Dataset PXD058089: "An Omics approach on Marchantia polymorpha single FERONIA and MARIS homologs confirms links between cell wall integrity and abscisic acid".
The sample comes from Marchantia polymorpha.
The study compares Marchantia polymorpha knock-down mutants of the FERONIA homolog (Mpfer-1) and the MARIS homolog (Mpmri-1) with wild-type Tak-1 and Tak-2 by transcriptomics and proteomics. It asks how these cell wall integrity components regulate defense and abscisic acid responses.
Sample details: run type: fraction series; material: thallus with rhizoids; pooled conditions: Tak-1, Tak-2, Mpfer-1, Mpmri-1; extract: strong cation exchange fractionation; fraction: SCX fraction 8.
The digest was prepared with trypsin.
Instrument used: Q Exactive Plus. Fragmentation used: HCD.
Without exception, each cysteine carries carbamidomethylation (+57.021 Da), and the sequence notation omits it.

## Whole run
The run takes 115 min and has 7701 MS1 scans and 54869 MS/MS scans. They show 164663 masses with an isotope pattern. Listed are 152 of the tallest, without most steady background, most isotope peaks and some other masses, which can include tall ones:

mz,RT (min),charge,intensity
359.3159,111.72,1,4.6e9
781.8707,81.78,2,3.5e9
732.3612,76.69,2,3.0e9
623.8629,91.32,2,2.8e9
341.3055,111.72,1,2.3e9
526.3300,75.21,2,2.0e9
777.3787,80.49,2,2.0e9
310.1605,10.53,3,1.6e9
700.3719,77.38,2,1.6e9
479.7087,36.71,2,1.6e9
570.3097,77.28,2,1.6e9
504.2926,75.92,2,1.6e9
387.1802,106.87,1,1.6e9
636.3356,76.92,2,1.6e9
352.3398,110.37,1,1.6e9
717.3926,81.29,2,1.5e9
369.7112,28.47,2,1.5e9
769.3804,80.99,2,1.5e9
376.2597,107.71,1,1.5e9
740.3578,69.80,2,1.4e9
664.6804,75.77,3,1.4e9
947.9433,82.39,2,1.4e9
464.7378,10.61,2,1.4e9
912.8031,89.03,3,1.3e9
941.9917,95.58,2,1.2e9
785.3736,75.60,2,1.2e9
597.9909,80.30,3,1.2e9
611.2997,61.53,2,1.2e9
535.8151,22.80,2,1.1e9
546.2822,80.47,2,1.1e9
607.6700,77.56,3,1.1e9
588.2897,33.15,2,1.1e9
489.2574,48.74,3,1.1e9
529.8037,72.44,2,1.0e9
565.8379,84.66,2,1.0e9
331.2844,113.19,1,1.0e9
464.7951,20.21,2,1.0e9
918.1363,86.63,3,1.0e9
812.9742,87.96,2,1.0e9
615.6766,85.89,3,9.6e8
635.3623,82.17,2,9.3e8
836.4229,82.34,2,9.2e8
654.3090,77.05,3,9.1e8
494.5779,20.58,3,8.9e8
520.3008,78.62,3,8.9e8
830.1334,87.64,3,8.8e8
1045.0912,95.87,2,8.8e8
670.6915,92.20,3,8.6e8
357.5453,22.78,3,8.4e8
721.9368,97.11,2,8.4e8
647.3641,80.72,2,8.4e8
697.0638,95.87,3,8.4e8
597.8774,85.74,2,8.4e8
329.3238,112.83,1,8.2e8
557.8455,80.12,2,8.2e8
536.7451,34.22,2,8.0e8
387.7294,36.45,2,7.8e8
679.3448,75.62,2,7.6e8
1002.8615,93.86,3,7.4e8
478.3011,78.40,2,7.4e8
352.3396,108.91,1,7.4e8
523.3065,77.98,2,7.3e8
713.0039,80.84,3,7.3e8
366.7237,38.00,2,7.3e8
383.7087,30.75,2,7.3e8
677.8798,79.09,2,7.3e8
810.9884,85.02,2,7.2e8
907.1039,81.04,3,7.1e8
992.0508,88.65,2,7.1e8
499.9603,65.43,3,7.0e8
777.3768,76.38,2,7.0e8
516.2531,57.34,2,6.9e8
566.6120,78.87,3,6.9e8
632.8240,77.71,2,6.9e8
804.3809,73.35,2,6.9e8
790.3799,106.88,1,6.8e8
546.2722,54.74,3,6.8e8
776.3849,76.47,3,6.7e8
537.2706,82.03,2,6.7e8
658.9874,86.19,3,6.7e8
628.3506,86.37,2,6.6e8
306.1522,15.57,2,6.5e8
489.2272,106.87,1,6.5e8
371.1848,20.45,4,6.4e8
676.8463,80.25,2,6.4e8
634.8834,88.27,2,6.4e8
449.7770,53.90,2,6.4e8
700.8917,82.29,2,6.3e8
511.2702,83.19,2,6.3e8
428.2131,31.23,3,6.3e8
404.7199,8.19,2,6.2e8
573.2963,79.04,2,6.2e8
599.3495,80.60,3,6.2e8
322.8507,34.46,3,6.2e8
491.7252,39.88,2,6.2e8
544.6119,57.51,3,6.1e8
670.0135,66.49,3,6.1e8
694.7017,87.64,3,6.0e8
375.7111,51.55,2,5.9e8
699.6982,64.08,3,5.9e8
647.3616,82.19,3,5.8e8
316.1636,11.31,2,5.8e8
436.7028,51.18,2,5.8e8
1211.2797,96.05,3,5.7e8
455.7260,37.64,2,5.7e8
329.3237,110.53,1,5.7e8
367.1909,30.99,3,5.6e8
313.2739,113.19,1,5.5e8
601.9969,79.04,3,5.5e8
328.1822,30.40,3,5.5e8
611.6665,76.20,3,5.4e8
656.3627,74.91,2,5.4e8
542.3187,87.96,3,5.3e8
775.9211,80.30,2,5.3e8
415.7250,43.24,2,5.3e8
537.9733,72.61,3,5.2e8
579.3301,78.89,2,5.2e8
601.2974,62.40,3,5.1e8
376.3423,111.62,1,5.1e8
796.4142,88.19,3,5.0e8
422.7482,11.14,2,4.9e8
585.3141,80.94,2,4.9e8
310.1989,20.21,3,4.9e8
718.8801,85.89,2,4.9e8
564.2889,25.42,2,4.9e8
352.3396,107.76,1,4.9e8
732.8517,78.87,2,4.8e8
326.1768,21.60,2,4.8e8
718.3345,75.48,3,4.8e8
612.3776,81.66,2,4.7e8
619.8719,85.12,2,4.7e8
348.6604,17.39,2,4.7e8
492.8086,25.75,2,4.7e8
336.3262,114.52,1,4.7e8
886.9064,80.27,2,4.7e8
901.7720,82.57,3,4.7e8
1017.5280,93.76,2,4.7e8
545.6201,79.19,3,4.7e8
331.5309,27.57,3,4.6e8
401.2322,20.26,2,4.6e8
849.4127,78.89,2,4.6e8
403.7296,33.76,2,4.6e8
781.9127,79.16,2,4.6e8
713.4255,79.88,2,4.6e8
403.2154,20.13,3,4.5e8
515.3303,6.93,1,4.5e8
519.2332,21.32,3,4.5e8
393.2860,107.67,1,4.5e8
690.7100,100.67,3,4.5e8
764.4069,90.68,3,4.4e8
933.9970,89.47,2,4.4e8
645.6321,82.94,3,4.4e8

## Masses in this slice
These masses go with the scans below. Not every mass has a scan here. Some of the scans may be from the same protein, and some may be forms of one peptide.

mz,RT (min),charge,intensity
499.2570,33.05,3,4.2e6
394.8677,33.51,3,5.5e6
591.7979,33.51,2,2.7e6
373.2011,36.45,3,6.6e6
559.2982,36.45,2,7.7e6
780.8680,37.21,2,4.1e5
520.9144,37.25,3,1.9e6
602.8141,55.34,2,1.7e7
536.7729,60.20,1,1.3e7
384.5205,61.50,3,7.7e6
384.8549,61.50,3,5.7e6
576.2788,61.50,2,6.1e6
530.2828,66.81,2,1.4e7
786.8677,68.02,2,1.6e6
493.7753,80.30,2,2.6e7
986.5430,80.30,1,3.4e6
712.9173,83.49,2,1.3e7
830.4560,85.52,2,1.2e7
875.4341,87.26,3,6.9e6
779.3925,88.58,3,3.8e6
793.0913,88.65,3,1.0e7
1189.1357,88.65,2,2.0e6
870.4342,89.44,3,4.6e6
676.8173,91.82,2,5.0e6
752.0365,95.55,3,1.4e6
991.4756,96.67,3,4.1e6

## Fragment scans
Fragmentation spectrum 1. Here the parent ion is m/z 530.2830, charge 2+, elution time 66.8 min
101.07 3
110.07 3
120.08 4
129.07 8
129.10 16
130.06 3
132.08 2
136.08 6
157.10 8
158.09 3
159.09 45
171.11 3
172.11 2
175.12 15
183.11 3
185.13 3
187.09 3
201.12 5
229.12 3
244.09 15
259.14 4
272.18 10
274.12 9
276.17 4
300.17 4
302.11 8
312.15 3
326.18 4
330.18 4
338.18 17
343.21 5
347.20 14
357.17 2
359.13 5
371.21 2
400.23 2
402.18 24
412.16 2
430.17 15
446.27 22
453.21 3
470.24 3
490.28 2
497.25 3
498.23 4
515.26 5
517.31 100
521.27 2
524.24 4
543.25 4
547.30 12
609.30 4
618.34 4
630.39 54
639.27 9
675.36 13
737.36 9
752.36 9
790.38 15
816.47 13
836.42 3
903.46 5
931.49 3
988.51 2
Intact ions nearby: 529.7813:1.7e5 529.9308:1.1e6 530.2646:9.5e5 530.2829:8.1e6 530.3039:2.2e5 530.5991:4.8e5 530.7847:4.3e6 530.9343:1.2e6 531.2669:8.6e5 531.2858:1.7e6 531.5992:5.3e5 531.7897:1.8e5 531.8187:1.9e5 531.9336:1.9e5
Explained peaks: a2 at 101.07, b2 at 129.07, y1-NH3 at 158.09, immonium W at 159.09, internal-AV at 171.11, y1 at 175.12, internal-IA at 185.13, b3 at 244.09, y2-NH3 at 259.14, internal-WI-CO at 272.18, internal-DW-CO at 274.12, y2 at 276.17, internal-WI at 300.17, internal-DW at 302.11, y3-NH3 at 330.18, y3 at 347.20, internal-GDW at 359.13, internal-WIA at 371.21, y7-NH3++ at 400.23, a4 at 402.18, b4-H2O at 412.16, b4 at 430.17, y4 at 446.27, a5 at 515.26, y5 at 517.31, parent-H2O++ at 521.27, b5 at 543.25, y6 at 630.39, y7 at 816.47, y8 at 931.49, y9 at 988.51
Ranked matches: {"AGDWIAVATR": 0.99}
Source protein: Dipeptidylpeptidase IV N-terminal domain-containing protein (Mp_4g00210, A0AAF6B4S6)

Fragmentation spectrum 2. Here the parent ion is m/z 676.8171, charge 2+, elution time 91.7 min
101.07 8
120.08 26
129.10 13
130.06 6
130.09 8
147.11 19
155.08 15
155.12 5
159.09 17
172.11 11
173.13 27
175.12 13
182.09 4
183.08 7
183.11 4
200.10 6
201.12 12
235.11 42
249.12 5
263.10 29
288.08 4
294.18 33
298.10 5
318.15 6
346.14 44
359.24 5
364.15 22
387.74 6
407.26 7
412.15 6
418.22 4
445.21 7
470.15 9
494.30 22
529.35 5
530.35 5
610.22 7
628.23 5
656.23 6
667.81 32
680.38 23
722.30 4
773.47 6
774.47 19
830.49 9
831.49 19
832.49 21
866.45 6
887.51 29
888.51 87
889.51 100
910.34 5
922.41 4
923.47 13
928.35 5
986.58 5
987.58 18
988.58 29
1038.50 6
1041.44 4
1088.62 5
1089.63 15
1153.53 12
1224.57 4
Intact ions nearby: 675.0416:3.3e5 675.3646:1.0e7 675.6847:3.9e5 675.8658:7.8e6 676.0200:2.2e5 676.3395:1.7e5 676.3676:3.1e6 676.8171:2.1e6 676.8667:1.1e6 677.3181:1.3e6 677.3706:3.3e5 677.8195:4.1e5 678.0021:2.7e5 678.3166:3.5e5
Explained peaks: a1 at 101.07, immonium F at 120.08, y1-H2O at 129.10, y1-NH3 at 130.09, y1 at 147.11, immonium W at 159.09, a2 at 172.11, b2-H2O at 182.09, b2-NH3 at 183.08, b2 at 200.10, internal-DDG at 288.08, y2 at 294.18, b3-NH3 at 298.10, y3 at 407.26, b4-H2O at 412.15, b5-NH3 at 470.15, y4 at 494.30, b6-NH3 at 656.23, parent-H2O++ at 667.81, y5 at 680.38, y6 at 866.45, y7 at 923.47, b8-H2O at 928.35, y8 at 1038.50, b9-H2O at 1041.44, y9 at 1153.53, y10 at 1224.57
Ranked matches: {"QADDGWWSIFK": 0.99}
Source protein: Dipeptidylpeptidase IV N-terminal domain-containing protein (Mp_4g00210, A0AAF6B4S6)
Probably mixed in: DFTVGGPFGLALR/2 at m/z 675.36, with y1 at 175.12, b2 at 263.10, y3 at 359.24, b3 at 364.15, y5 at 529.35, y8 at 830.49, y9 at 887.51, y10 at 986.58

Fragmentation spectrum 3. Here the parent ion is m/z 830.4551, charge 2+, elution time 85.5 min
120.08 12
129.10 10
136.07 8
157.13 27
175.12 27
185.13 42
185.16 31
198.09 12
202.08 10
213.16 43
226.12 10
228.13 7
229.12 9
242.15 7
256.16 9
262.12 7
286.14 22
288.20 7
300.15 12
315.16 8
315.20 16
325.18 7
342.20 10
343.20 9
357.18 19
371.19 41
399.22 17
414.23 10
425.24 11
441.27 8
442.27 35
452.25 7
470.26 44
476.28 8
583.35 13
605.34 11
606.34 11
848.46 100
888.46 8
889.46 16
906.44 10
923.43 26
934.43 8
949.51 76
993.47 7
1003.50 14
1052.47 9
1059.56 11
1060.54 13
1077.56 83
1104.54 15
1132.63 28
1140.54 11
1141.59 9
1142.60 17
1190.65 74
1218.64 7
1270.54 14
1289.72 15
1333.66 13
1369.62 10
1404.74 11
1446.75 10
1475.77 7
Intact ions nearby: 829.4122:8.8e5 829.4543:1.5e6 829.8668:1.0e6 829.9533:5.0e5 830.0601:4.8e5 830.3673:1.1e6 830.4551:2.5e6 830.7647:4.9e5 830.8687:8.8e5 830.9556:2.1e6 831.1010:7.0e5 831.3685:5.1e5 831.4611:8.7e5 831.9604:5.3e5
Explained peaks: immonium F at 120.08, a2 at 157.13, y1 at 175.12, b2 at 185.13, internal-VL-CO at 185.16, internal-VL at 213.16, internal-PQ at 226.12, internal-LQ at 242.15, b3 at 256.16, internal-ADV at 286.14, y2 at 288.20, internal-LAD at 300.15, b4 at 371.19, internal-LADV at 399.22, a5 at 442.27, b5-H2O at 452.25, b5 at 470.26, y4 at 476.28, b6 at 583.35, y5-H2O at 605.34, y7 at 848.46, y8 at 949.51, y9-H2O at 1059.56, y9-NH3 at 1060.54, y9 at 1077.56, y10 at 1190.65, y11 at 1289.72, y12 at 1404.74, y13 at 1475.77
Ranked matches: {"ALADVLQTPQFSTLR": 0.99}
Source protein: Uncharacterized protein (AXG93_2351s1140, A0A176W7D0)

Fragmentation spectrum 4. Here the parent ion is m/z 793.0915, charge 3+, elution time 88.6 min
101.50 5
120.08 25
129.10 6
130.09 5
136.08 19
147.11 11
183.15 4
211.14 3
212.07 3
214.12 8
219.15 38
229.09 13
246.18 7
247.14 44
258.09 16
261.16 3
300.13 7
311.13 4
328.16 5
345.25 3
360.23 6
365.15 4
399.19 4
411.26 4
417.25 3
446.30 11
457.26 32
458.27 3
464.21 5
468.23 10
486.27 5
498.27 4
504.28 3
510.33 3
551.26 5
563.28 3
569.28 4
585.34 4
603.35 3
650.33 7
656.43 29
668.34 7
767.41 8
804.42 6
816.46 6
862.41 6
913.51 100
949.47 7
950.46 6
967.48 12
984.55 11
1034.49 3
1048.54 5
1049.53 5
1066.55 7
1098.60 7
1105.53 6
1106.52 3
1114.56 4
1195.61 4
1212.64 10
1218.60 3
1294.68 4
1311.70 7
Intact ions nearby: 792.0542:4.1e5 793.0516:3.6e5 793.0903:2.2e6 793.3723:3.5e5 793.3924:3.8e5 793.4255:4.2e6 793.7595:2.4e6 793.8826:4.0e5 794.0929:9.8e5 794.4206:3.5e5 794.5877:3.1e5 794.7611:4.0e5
Explained peaks: immonium F at 120.08, y1-H2O at 129.10, y1-NH3 at 130.09, immonium Y at 136.08, y1 at 147.11, internal-PI-CO at 183.15, internal-PI at 211.14, internal-VN at 214.12, a2 at 219.15, internal-NN at 229.09, y2 at 246.18, b2 at 247.14, internal-PC at 258.09, internal-FL at 261.16, internal-NNA at 300.13, internal-VNN at 328.16, y3 at 345.25, b3 at 360.23, internal-SNY at 365.15, internal-PITV at 411.26, b4 at 417.25, y4 at 446.30, y8++ at 457.26, internal-VSNY at 464.21, internal-PCPI at 468.23, b5-H2O at 486.27, b5 at 504.28, internal-PITVV at 510.33, internal-PCPIT at 569.28, b6-H2O at 585.34, b6 at 603.35, y6 at 656.43, internal-PCPITV at 668.34, b8 at 804.42, y7 at 816.46, y8 at 913.51, b9-H2O at 949.47, b9-NH3 at 950.46, b9 at 967.48, y9 at 984.55, b10-H2O at 1048.54, b10-NH3 at 1049.53, b10 at 1066.55, y10 at 1098.60, y11-NH3 at 1195.61, y11 at 1212.64, y12-NH3 at 1294.68, y12 at 1311.70
Ranked matches: {"VFLGSVSNYVVNNAPCPITVVK": 0.99}
Source protein: UspA domain-containing protein (AXG93_2619s1040, A0A176VP92)

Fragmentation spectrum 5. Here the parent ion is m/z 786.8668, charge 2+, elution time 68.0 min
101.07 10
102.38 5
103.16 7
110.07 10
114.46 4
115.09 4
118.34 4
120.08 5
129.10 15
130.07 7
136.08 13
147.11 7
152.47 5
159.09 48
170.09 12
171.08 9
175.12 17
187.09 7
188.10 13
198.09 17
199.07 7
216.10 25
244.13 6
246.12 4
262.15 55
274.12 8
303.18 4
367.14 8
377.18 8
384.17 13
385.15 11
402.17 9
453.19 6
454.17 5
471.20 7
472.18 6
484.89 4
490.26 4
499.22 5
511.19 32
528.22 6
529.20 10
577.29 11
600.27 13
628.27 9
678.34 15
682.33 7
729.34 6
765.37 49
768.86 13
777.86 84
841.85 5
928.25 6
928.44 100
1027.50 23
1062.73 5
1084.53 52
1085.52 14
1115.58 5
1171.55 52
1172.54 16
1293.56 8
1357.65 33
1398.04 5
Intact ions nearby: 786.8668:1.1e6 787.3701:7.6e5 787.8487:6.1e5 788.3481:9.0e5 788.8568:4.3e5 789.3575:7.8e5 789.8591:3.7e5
Explained peaks: a1 at 101.07, immonium Y at 136.08, immonium W at 159.09, y1 at 175.12, a2 at 188.10, b2-H2O at 198.09, b2-NH3 at 199.07, b2 at 216.10, internal-SGV at 244.13, internal-SW-CO at 246.12, y2 at 262.15, internal-SW at 274.12, y3 at 377.18, b3-H2O at 384.17, b3-NH3 at 385.15, b3 at 402.17, b4-H2O at 471.20, b4-NH3 at 472.18, y4 at 490.26, b5-H2O at 528.22, b5-NH3 at 529.20, y5 at 577.29, b6-NH3 at 628.27, y6 at 678.34, y7 at 765.37, parent-H2O++ at 777.86, y8 at 928.44, y9 at 1027.50, y10 at 1084.53, y11 at 1171.55, b12-H2O at 1293.56, y12 at 1357.65
Ranked matches: {"QSWSGVYSTSLDSR": 0.99}
Source protein: Dipeptidylpeptidase IV N-terminal domain-containing protein (Mp_4g00210, A0AAF6B4S6)

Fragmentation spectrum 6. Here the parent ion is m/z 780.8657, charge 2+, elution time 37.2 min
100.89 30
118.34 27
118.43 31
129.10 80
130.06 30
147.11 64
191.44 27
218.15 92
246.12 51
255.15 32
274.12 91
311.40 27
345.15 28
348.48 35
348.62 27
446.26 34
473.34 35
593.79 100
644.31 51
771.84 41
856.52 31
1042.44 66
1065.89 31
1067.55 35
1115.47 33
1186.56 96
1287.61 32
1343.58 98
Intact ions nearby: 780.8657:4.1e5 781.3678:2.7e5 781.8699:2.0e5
Explained peaks: y1-H2O at 129.10, y1 at 147.11, y2 at 218.15, a2 at 246.12, b2 at 274.12, y4 at 446.26, y10++ at 593.79, y11++ at 644.31, b9 at 1115.47, y10 at 1186.56, y11 at 1287.61, b11 at 1343.58
Ranked matches: {"SWTPENREDVEAK": 0.90}
Source protein: Uncharacterized protein (AXG93_2351s1140, A0A176W7D0)

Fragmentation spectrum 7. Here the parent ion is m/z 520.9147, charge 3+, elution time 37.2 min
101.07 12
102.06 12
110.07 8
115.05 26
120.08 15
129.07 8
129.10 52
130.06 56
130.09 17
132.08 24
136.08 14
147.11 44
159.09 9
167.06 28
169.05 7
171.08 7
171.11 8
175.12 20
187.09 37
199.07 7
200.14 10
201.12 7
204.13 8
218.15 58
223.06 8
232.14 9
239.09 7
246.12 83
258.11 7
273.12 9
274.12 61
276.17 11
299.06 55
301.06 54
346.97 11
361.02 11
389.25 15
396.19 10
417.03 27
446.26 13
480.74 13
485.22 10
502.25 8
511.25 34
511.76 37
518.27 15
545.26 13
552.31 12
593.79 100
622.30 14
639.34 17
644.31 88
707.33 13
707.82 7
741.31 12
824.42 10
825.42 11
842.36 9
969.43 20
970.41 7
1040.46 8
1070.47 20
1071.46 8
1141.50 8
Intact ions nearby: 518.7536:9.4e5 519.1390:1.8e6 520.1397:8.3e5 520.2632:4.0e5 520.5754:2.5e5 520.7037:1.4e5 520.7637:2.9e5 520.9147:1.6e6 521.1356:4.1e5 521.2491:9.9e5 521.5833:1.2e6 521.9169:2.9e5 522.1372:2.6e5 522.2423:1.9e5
Same neutral mass as scan 6, at another charge and at about the same time. Shared peaks include scan 6's b2, y1, y2, y4, y10++ and y11++.
Explained peaks: immonium E at 102.06, y1-H2O at 129.10, y1-NH3 at 130.09, y1 at 147.11, immonium W at 159.09, y2-H2O at 200.14, y2-NH3 at 201.12, y2 at 218.15, a2 at 246.12, b2 at 274.12, y10+++ at 396.19, y4 at 446.26, y8++ at 480.74, y9++ at 545.26, y10++ at 593.79, y11++ at 644.31, internal-PENRED at 741.31
Ranked matches: {"SWTPENREDVEAK": 0.99}
Source protein: Uncharacterized protein (AXG93_2351s1140, A0A176W7D0)

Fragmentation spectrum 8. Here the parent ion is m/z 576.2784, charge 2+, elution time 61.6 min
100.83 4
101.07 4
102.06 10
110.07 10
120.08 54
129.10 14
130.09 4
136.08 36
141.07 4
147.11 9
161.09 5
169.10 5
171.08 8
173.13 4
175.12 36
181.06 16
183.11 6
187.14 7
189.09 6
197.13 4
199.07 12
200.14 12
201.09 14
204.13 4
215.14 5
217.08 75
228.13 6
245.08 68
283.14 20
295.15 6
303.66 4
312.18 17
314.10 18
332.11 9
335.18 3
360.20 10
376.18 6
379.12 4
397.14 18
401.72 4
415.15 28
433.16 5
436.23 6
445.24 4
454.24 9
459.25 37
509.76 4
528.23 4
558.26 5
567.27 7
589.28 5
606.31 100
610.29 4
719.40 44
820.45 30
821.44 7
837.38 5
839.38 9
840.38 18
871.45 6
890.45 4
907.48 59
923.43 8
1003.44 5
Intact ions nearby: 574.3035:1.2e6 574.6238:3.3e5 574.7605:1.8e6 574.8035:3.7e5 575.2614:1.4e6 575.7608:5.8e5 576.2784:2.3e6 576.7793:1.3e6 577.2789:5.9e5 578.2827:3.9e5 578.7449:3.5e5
Explained peaks: immonium E at 102.06, immonium H at 110.07, immonium F at 120.08, internal-ST-CO at 161.09, internal-ST-H2O at 171.08, y1 at 175.12, internal-TI-CO at 187.14, internal-ST at 189.09, internal-TI-H2O at 197.13, internal-TI at 215.14, a2 at 217.08, b2 at 245.08, y2-NH3 at 295.15, y4++ at 303.66, y2 at 312.18, b3-H2O at 314.10, b3 at 332.11, y5++ at 360.20, y6-H2O++ at 401.72, b4-H2O at 415.15, b4 at 433.16, y7-H2O++ at 445.24, y7++ at 454.24, y3 at 459.25, y8-H2O++ at 509.76, b5-H2O at 528.23, parent-H2O++ at 567.27, y4-NH3 at 589.28, y4 at 606.31, y5 at 719.40, y6 at 820.45, b7 at 840.38, y7-NH3 at 890.45, y7 at 907.48
Ranked matches: {"DESTIFFHR": 0.99}
Source protein: Dipeptidylpeptidase IV N-terminal domain-containing protein (Mp_4g00210, A0AAF6B4S6)

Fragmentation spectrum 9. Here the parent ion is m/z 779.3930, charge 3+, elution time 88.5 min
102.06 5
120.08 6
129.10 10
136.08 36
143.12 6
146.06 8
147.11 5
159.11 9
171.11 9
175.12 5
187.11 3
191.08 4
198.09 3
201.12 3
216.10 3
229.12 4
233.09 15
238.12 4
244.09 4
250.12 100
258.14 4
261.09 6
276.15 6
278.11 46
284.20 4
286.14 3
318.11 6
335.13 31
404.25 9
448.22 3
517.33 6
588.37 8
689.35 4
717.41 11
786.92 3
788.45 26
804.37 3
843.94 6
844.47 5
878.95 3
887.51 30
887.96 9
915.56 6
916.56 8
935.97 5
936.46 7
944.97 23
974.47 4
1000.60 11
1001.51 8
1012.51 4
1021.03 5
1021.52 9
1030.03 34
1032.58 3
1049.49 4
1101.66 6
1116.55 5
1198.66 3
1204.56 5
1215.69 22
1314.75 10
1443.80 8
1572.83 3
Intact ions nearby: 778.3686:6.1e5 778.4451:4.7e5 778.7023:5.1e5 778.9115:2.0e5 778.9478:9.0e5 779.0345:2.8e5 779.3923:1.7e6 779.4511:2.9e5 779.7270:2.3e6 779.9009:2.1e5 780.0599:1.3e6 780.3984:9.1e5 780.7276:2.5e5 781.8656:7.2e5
Explained peaks: immonium E at 102.06, y1-H2O at 129.10, immonium Y at 136.08, internal-GL-CO at 143.12, y1 at 147.11, internal-GL at 171.11, internal-NT-H2O at 198.09, internal-LD-CO at 201.12, internal-NT at 216.10, internal-LD at 229.12, internal-NE at 244.09, a2 at 250.12, y2-H2O at 258.14, b2-NH3 at 261.09, y2 at 276.15, b2 at 278.11, internal-LVA at 284.20, internal-GLD at 286.14, b3-NH3 at 318.11, b3 at 335.13, y3 at 404.25, b4 at 448.22, y4 at 517.33, y5 at 588.37, y6 at 717.41, y14++ at 786.92, y7 at 788.45, y15++ at 843.94, y16-NH3++ at 878.95, y8 at 887.51, y17-H2O++ at 935.97, y17-NH3++ at 936.46, y17++ at 944.97, y9 at 1000.60, y18++ at 1001.51, y19-H2O++ at 1021.03, y19-NH3++ at 1021.52, y19++ at 1030.03, y11-NH3 at 1198.66, y11 at 1215.69, y12 at 1314.75, y13 at 1443.80, y14 at 1572.83
Ranked matches: {"NYGLDSNEEVNTLVAEALKEK": 0.99}
Source protein: UspA domain-containing protein (AXG93_2619s1040, A0A176VP92)

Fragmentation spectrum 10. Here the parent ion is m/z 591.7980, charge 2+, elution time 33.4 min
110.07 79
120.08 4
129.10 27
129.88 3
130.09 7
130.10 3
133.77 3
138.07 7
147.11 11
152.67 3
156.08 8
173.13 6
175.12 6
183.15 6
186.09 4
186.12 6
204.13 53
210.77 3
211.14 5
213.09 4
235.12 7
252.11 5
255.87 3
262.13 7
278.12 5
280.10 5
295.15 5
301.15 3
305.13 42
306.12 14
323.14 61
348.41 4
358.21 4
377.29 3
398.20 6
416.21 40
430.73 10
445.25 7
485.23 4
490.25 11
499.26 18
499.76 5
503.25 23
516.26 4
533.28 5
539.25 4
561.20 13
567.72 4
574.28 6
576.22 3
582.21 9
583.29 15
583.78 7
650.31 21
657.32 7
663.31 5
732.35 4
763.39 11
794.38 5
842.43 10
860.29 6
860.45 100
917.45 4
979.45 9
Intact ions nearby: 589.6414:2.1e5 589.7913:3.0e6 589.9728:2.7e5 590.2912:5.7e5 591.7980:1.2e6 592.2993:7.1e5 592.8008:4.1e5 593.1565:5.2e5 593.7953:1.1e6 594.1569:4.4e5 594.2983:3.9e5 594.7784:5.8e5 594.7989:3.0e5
Explained peaks: immonium H at 110.07, immonium F at 120.08, y1-H2O at 129.10, y1-NH3 at 130.09, y1 at 147.11, internal-PI-CO at 183.15, b2 at 186.09, y2-H2O at 186.12, y2 at 204.13, internal-PI at 211.14, internal-PD at 213.09, internal-HP at 235.12, internal-NH at 252.11, a3 at 295.15, y3-H2O at 301.15, b3-H2O at 305.13, b3-NH3 at 306.12, b3 at 323.14, internal-PIF at 358.21, y4-H2O at 398.20, y4 at 416.21, y8++ at 430.73, internal-PIFS at 445.25, y5-H2O at 485.23, y9-H2O++ at 490.25, y9++ at 499.26, y5 at 503.25, b5-NH3 at 516.26, b5 at 533.28, parent-NH3++ at 583.29, y6 at 650.31, internal-PIFSPD at 657.32, b6-NH3 at 663.31, y7 at 763.39, y8-H2O at 842.43, y8 at 860.45, b9 at 979.45
Ranked matches: {"ANHPIFSPDGK": 0.99}
Source protein: Dipeptidylpeptidase IV N-terminal domain-containing protein (Mp_4g00210, A0AAF6B4S6)

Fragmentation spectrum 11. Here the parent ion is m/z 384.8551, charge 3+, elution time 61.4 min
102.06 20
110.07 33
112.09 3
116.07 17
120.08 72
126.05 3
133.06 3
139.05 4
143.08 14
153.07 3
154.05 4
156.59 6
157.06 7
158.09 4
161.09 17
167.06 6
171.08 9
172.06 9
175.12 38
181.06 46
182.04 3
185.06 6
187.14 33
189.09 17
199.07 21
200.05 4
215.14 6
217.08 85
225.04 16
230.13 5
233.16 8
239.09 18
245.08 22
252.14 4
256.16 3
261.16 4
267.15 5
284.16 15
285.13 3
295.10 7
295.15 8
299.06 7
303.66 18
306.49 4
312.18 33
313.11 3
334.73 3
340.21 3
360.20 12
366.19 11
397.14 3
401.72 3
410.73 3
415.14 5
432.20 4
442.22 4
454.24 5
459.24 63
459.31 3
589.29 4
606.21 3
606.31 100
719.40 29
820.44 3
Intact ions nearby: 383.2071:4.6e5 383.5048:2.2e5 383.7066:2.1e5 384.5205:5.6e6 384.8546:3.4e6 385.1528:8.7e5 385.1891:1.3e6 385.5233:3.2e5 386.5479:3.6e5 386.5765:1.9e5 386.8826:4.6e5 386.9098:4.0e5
Explained peaks: immonium E at 102.06, immonium H at 110.07, immonium R-NH3 at 112.09, immonium F at 120.08, y2++ at 156.59, y1-NH3 at 158.09, internal-ST-CO at 161.09, internal-ST-H2O at 171.08, y1 at 175.12, internal-TI-CO at 187.14, internal-ST at 189.09, internal-TI at 215.14, a2 at 217.08, y3++ at 230.13, internal-IF-CO at 233.16, b2 at 245.08, internal-IF at 261.16, internal-FH at 285.13, y2-NH3 at 295.15, y4++ at 303.66, y2 at 312.18, y5++ at 360.20, y6-H2O++ at 401.72, y6++ at 410.73, b4-H2O at 415.14, internal-FFH at 432.20, y3-NH3 at 442.22, y7++ at 454.24, y3 at 459.24, y4-NH3 at 589.29, y4 at 606.31, y5 at 719.40, y6 at 820.44
Ranked matches: {"DESTIFFHR as its M+1 isotope": 0.99}
Source protein: Dipeptidylpeptidase IV N-terminal domain-containing protein (Mp_4g00210, A0AAF6B4S6)

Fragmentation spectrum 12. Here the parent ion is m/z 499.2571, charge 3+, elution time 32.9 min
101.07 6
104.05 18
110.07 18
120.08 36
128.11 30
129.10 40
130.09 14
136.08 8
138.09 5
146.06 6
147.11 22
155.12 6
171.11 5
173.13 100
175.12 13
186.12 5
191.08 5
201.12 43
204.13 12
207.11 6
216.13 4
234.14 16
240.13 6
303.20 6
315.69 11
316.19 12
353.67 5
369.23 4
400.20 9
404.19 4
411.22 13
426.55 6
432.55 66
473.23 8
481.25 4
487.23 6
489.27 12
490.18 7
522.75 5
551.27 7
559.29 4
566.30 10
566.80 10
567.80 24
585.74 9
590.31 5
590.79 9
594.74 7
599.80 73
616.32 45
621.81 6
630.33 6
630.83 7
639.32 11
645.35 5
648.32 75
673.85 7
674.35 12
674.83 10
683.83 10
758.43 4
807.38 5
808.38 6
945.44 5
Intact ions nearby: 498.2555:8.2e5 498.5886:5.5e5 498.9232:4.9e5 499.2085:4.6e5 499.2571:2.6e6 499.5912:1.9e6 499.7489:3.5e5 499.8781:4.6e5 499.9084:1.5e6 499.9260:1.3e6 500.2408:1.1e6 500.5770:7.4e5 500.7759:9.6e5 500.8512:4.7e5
Explained peaks: immonium M at 104.05, immonium H at 110.07, y1-H2O at 129.10, y1-NH3 at 130.09, y1 at 147.11, a2 at 173.13, b2 at 201.12, y2-H2O at 216.13, y2 at 234.14, y12+++ at 400.20, y13+++ at 432.55, y9++ at 473.23, y5 at 489.27, y11++ at 551.27, y12-CH4SO++ at 567.80, y6 at 590.31, y12-H2O++ at 590.79, y12++ at 599.80, y13-CH4SO++ at 616.32, y13-H2O++ at 639.32, y13++ at 648.32, y8 at 808.38, y9 at 945.44
Ranked matches: {"VTPPGVHAM(ox)TPSASK": 0.99}
Source protein: Dipeptidylpeptidase IV N-terminal domain-containing protein (Mp_4g00210, A0AAF6B4S6)

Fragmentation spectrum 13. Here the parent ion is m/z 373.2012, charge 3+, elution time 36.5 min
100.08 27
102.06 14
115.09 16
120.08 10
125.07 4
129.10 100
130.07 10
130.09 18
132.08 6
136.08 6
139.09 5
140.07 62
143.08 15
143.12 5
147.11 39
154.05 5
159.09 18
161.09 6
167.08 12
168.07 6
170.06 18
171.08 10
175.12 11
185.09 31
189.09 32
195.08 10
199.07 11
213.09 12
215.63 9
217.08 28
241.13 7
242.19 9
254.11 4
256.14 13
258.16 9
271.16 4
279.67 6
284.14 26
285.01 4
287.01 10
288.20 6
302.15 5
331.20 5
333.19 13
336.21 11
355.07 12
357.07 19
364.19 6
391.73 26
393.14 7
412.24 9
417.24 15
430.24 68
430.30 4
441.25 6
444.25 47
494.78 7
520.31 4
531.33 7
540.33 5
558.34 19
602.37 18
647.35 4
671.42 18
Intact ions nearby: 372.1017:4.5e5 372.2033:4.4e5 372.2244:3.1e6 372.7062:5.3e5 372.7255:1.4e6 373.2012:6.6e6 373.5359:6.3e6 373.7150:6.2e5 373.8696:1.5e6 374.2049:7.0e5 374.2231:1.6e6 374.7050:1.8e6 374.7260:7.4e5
Explained peaks: a1 at 102.06, y1-H2O at 129.10, y1-NH3 at 130.09, y1 at 147.11, immonium W at 159.09, b2-H2O at 213.09, y3++ at 215.63, y4-NH3++ at 271.16, y4++ at 279.67, y2 at 333.19, y5++ at 336.21, y6-H2O++ at 391.73, y3-H2O at 412.24, y3 at 430.24, y7++ at 444.25, y8++ at 494.78, y4-H2O at 540.33, y4 at 558.34, y5 at 671.42
Ranked matches: {"ETSELKPWK": 0.99}
Source protein: Uncharacterized protein (AXG93_2351s1140, A0A176W7D0)

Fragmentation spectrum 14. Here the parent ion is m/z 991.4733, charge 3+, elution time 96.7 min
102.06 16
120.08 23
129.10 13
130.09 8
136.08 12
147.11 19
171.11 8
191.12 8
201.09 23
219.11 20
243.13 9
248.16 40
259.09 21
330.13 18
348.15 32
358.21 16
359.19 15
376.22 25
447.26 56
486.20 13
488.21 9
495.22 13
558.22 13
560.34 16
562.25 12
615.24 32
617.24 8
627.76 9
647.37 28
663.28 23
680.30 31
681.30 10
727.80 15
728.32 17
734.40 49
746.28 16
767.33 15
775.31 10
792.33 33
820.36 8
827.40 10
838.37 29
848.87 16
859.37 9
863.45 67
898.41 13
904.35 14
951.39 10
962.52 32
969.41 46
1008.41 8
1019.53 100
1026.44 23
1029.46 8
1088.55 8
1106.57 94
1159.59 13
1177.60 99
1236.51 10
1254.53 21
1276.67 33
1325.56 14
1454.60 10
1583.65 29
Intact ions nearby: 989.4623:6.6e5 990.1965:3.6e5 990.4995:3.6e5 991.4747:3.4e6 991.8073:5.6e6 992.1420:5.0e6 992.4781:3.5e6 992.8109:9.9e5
Explained peaks: immonium E at 102.06, immonium F at 120.08, y1-H2O at 129.10, y1-NH3 at 130.09, y1 at 147.11, internal-VA at 171.11, a2 at 191.12, internal-AE at 201.09, b2 at 219.11, internal-EL at 243.13, y2 at 248.16, internal-EE at 259.09, internal-AEE at 330.13, b3 at 348.15, y3-H2O at 358.21, y3-NH3 at 359.19, y3 at 376.22, y4 at 447.26, b4 at 495.22, internal-PMAEE at 558.22, y5 at 560.34, y6 at 647.37, b6-NH3 at 663.28, b6 at 680.30, y7 at 734.40, b7 at 767.33, b8-H2O at 820.36, b8 at 838.37, y8 at 863.45, y9 at 962.52, b9 at 969.41, y10 at 1019.53, b10 at 1026.44, y11-H2O at 1088.55, y11 at 1106.57, y12-H2O at 1159.59, y12 at 1177.60, b12-H2O at 1236.51, b12 at 1254.53, y13 at 1276.67, b13 at 1325.56, b14 at 1454.60, b15 at 1583.65
Ranked matches: {"FAEFGQSAMGPMAEELVASGVESSIAQTK": 0.99}
Source protein: transaldolase (AXG93_1913s1360, A0A176WJJ3)

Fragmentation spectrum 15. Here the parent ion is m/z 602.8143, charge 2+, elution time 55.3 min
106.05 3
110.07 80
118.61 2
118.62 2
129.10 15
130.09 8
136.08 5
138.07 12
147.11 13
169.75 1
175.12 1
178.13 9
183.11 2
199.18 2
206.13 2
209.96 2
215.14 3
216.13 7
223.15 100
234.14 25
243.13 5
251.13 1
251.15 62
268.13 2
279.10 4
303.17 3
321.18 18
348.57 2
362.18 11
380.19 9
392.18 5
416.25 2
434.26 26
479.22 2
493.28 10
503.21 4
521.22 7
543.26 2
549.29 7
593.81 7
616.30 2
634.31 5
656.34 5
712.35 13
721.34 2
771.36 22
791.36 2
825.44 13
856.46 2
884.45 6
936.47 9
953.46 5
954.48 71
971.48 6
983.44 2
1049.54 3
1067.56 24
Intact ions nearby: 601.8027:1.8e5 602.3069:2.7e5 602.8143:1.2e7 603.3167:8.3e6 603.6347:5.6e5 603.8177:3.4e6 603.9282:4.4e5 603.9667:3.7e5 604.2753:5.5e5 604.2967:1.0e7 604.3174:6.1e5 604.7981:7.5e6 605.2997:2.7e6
Explained peaks: immonium H at 110.07, y1-H2O at 129.10, y1-NH3 at 130.09, immonium Y at 136.08, y1 at 147.11, internal-IE-CO at 215.14, y2-H2O at 216.13, a2 at 223.15, y2 at 234.14, internal-IE at 243.13, b2 at 251.15, internal-YD at 279.10, y3-H2O at 303.17, y3 at 321.18, b3-H2O at 362.18, b3 at 380.19, internal-IYD at 392.18, y4-H2O at 416.25, y4 at 434.26, internal-YDLS at 479.22, b4 at 493.28, internal-EIYD at 521.22, y5 at 549.29, parent-H2O++ at 593.81, b5 at 656.34, y6 at 712.35, b6 at 771.36, y7 at 825.44, a7 at 856.46, b7 at 884.45, y8-H2O at 936.47, b8-H2O at 953.46, y8 at 954.48, b8 at 971.48, y9-H2O at 1049.54, y9 at 1067.56
Ranked matches: {"HIEIYDLSSK": 0.99}
Source protein: Dipeptidylpeptidase IV N-terminal domain-containing protein (Mp_4g00210, A0AAF6B4S6)

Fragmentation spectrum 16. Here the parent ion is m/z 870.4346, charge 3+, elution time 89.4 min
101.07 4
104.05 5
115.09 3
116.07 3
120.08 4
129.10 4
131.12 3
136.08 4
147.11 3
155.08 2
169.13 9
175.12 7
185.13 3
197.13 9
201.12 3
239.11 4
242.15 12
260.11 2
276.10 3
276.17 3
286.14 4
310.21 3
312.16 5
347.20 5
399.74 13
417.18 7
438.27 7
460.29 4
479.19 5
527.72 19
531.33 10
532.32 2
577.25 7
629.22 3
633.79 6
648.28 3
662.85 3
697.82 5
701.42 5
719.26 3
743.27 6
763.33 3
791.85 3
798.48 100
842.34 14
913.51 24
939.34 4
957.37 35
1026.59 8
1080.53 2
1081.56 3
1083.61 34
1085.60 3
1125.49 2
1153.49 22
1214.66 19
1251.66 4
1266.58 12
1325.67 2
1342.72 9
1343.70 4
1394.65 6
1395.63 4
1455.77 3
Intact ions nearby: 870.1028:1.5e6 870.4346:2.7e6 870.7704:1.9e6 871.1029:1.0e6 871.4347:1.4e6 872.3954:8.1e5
Explained peaks: immonium Q at 101.07, immonium M at 104.05, internal-PG at 155.08, internal-PV-CO at 169.13, y1 at 175.12, internal-IA at 185.13, internal-PV at 197.13, b2 at 239.11, internal-LQ at 242.15, internal-QM at 260.11, y2 at 276.17, internal-GLD at 286.14, internal-PVL at 310.21, internal-VDP at 312.16, y3 at 347.20, y8++ at 399.74, internal-MGLD at 417.18, internal-PVLQ at 438.27, y4 at 460.29, b9++ at 479.19, b10++ at 527.72, y5 at 531.33, b11++ at 577.25, b6 at 629.22, b12++ at 633.79, y13-H2O++ at 662.85, b13++ at 697.82, y7 at 701.42, b7 at 743.27, b14++ at 763.33, b15++ at 791.85, y8 at 798.48, b8 at 842.34, y9 at 913.51, b9 at 957.37, y10 at 1026.59, y11 at 1083.61, a11 at 1125.49, b11 at 1153.49, y12 at 1214.66, b12 at 1266.58, y13-NH3 at 1325.67, y13 at 1342.72, b13 at 1394.65
Ranked matches: {"THSGDMNVDPVLQMGLDPGIALATR as its M+1 isotope": 0.99}
Source protein: transaldolase (AXG93_1913s1360, A0A176WJJ3)

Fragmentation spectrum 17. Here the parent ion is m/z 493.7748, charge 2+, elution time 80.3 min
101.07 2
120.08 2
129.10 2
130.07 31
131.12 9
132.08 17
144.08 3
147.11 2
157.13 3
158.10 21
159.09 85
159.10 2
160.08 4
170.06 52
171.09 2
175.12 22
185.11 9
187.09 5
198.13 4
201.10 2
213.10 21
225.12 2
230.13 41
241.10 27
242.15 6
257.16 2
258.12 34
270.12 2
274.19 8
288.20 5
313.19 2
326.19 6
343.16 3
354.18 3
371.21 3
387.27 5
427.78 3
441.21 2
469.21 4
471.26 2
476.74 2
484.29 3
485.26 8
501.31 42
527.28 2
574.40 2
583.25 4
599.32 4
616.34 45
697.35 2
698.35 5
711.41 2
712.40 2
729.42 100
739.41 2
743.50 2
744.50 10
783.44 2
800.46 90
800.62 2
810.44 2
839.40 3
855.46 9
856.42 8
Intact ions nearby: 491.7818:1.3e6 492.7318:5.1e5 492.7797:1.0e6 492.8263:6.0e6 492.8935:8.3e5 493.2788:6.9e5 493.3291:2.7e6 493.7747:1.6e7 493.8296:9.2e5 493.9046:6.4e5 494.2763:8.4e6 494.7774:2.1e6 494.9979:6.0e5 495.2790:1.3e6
Explained peaks: immonium W at 159.09, y1 at 175.12, a2 at 230.13, y2-NH3 at 257.16, b2 at 258.12, y2 at 274.19, internal-LDN at 343.16, b3 at 371.21, y3 at 387.27, y4-NH3 at 484.29, parent-NH3++ at 485.26, y4 at 501.31, b5-NH3 at 583.25, y5-NH3 at 599.32, y5 at 616.34, y6-H2O at 711.41, y6-NH3 at 712.40, y6 at 729.42, y7-NH3 at 783.44, y7 at 800.46
Ranked matches: {"WALDNLVR": 0.99}
Source protein: UspA domain-containing protein (AXG93_2619s1040, A0A176VP92)

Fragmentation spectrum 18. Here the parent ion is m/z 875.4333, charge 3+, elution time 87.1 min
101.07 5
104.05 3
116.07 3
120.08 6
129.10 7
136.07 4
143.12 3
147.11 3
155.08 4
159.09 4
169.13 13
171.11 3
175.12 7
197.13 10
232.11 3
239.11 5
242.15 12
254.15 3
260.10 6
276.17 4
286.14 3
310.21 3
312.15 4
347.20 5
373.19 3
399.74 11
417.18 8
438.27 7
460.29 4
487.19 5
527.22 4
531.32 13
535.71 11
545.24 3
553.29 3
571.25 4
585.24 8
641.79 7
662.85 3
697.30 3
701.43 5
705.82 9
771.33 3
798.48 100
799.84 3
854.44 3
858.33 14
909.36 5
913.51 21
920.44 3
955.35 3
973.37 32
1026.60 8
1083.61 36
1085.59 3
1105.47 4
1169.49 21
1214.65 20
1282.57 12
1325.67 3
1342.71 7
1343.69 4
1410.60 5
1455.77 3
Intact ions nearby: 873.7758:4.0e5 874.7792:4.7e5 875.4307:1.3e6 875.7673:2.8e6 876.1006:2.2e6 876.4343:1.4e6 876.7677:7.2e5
Explained peaks: immonium Q at 101.07, immonium M at 104.05, internal-GL-CO at 143.12, internal-PG at 155.08, internal-PV-CO at 169.13, internal-GL at 171.11, y1 at 175.12, internal-PV at 197.13, internal-QM-CO at 232.11, b2 at 239.11, internal-LQ at 242.15, internal-QM at 260.10, y2 at 276.17, internal-GLD at 286.14, internal-PVL at 310.21, internal-VDP at 312.15, y3 at 347.20, internal-LQM at 373.19, y8++ at 399.74, internal-MGLD at 417.18, internal-PVLQ at 438.27, y4 at 460.29, b9++ at 487.19, y5 at 531.32, b10++ at 535.71, b11++ at 585.24, b12++ at 641.79, y13-H2O++ at 662.85, b13-NH3++ at 697.30, y7 at 701.43, b13++ at 705.82, b14++ at 771.33, y8 at 798.48, b15++ at 799.84, b8 at 858.33, b9-CH4SO at 909.36, y9 at 913.51, b9-H2O at 955.35, b9 at 973.37, y10 at 1026.60, y11 at 1083.61, b11 at 1169.49, y12 at 1214.65, b12 at 1282.57, y13-NH3 at 1325.67, y13 at 1342.71
Ranked matches: {"THSGDM(ox)NVDPVLQMGLDPGIALATR": 0.99}
Source protein: transaldolase (AXG93_1913s1360, A0A176WJJ3)

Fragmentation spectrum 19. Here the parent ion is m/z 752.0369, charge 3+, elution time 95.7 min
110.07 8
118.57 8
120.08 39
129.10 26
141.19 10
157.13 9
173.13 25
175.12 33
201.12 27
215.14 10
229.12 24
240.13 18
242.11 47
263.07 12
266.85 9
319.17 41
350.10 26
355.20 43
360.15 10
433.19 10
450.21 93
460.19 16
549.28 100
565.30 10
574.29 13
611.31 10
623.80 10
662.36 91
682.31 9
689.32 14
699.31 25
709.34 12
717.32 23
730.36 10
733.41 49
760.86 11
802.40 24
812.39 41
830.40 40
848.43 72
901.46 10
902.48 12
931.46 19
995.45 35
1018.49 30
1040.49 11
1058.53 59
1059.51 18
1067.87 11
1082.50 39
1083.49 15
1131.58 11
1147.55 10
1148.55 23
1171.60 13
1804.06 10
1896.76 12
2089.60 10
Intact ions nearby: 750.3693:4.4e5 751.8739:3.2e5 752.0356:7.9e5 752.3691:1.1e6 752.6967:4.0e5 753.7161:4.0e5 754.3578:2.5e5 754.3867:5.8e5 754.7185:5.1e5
Explained peaks: internal-LS-CO at 173.13, y1 at 175.12, internal-LS at 201.12, internal-LD at 229.12, b2-H2O at 240.13, internal-M(ox)D at 263.07, y3 at 319.17, internal-SM(ox)D at 350.10, y4-NH3 at 433.19, y4 at 450.21, internal-LCDA at 460.19, y5 at 549.28, y6 at 662.36, b6-H2O at 699.31, b6 at 717.32, y7 at 733.41, b13++ at 760.86, b7-H2O at 812.39, b7 at 830.40, y8 at 848.43, y9 at 995.45, y10-CH4SO at 1018.49, b9-H2O at 1040.49, b9 at 1058.53, y10 at 1082.50, y11-CH4SO at 1131.58, b10 at 1171.60
Ranked matches: {"EKLCDAILDLSM(ox)DALVMGSR as its M+1 isotope": 0.99}
Source protein: UspA domain-containing protein (AXG93_2619s1040, A0A176VP92)

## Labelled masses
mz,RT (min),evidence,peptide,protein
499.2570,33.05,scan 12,VTPPGVHAM(ox)TPSASK,Dipeptidylpeptidase IV N-terminal domain-containing protein (A0AAF6B4S6)
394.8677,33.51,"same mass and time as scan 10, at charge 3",ANHPIFSPDGK,Dipeptidylpeptidase IV N-terminal domain-containing protein (A0AAF6B4S6)
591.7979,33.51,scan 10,ANHPIFSPDGK,Dipeptidylpeptidase IV N-terminal domain-containing protein (A0AAF6B4S6)
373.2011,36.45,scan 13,ETSELKPWK,Uncharacterized protein (A0A176W7D0)
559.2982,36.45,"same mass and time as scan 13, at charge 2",ETSELKPWK,Uncharacterized protein (A0A176W7D0)
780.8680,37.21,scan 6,SWTPENREDVEAK,Uncharacterized protein (A0A176W7D0)
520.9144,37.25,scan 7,SWTPENREDVEAK,Uncharacterized protein (A0A176W7D0)
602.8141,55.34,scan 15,HIEIYDLSSK,Dipeptidylpeptidase IV N-terminal domain-containing protein (A0AAF6B4S6)
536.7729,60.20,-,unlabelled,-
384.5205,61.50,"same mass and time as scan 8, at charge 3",DESTIFFHR,Dipeptidylpeptidase IV N-terminal domain-containing protein (A0AAF6B4S6)
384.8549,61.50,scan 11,DESTIFFHR as its M+1 isotope,Dipeptidylpeptidase IV N-terminal domain-containing protein (A0AAF6B4S6)
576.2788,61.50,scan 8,DESTIFFHR,Dipeptidylpeptidase IV N-terminal domain-containing protein (A0AAF6B4S6)
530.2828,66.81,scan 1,AGDWIAVATR,Dipeptidylpeptidase IV N-terminal domain-containing protein (A0AAF6B4S6)
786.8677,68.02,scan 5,QSWSGVYSTSLDSR,Dipeptidylpeptidase IV N-terminal domain-containing protein (A0AAF6B4S6)
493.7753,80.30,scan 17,WALDNLVR,UspA domain-containing protein (A0A176VP92)
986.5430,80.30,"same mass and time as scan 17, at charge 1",WALDNLVR,UspA domain-containing protein (A0A176VP92)
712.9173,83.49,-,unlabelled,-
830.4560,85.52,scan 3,ALADVLQTPQFSTLR,Uncharacterized protein (A0A176W7D0)
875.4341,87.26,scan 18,THSGDM(ox)NVDPVLQMGLDPGIALATR,transaldolase (A0A176WJJ3)
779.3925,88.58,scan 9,NYGLDSNEEVNTLVAEALKEK,UspA domain-containing protein (A0A176VP92)
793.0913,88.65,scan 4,VFLGSVSNYVVNNAPCPITVVK,UspA domain-containing protein (A0A176VP92)
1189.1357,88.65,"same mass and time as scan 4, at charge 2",VFLGSVSNYVVNNAPCPITVVK,UspA domain-containing protein (A0A176VP92)
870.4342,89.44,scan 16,THSGDMNVDPVLQMGLDPGIALATR as its M+1 isotope,transaldolase (A0A176WJJ3)
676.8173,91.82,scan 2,QADDGWWSIFK,Dipeptidylpeptidase IV N-terminal domain-containing protein (A0AAF6B4S6)
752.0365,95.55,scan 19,EKLCDAILDLSM(ox)DALVMGSR as its M+1 isotope,UspA domain-containing protein (A0A176VP92)
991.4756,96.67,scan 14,FAEFGQSAMGPMAEELVASGVESSIAQTK,transaldolase (A0A176WJJ3)

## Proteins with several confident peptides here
- Scans 1, 2, 5, 8, 10, 11, 12 and 15: 7 peptides of Dipeptidylpeptidase IV N-terminal domain-containing protein (Mp_4g00210, A0AAF6B4S6). These scans cover residues 279-292, 362-381, 403-427, 435-444 and 696-706 of its 796 residues.
- Scans 3, 6, 7 and 13: 3 peptides of Uncharacterized protein (AXG93_2351s1140, A0A176W7D0). These scans cover residues 134-146, 359-373 and 534-542 of its 560 residues.
- Scans 4, 9, 17 and 19: 4 peptides of UspA domain-containing protein (AXG93_2619s1040, A0A176VP92). These scans cover residues 22-29, 74-94, 109-128 and 136-157 of its 164 residues.
- Scans 14, 16 and 18: 2 peptides of transaldolase (AXG93_1913s1360, A0A176WJJ3). These scans cover residues 451-475 and 559-587 of its 602 residues.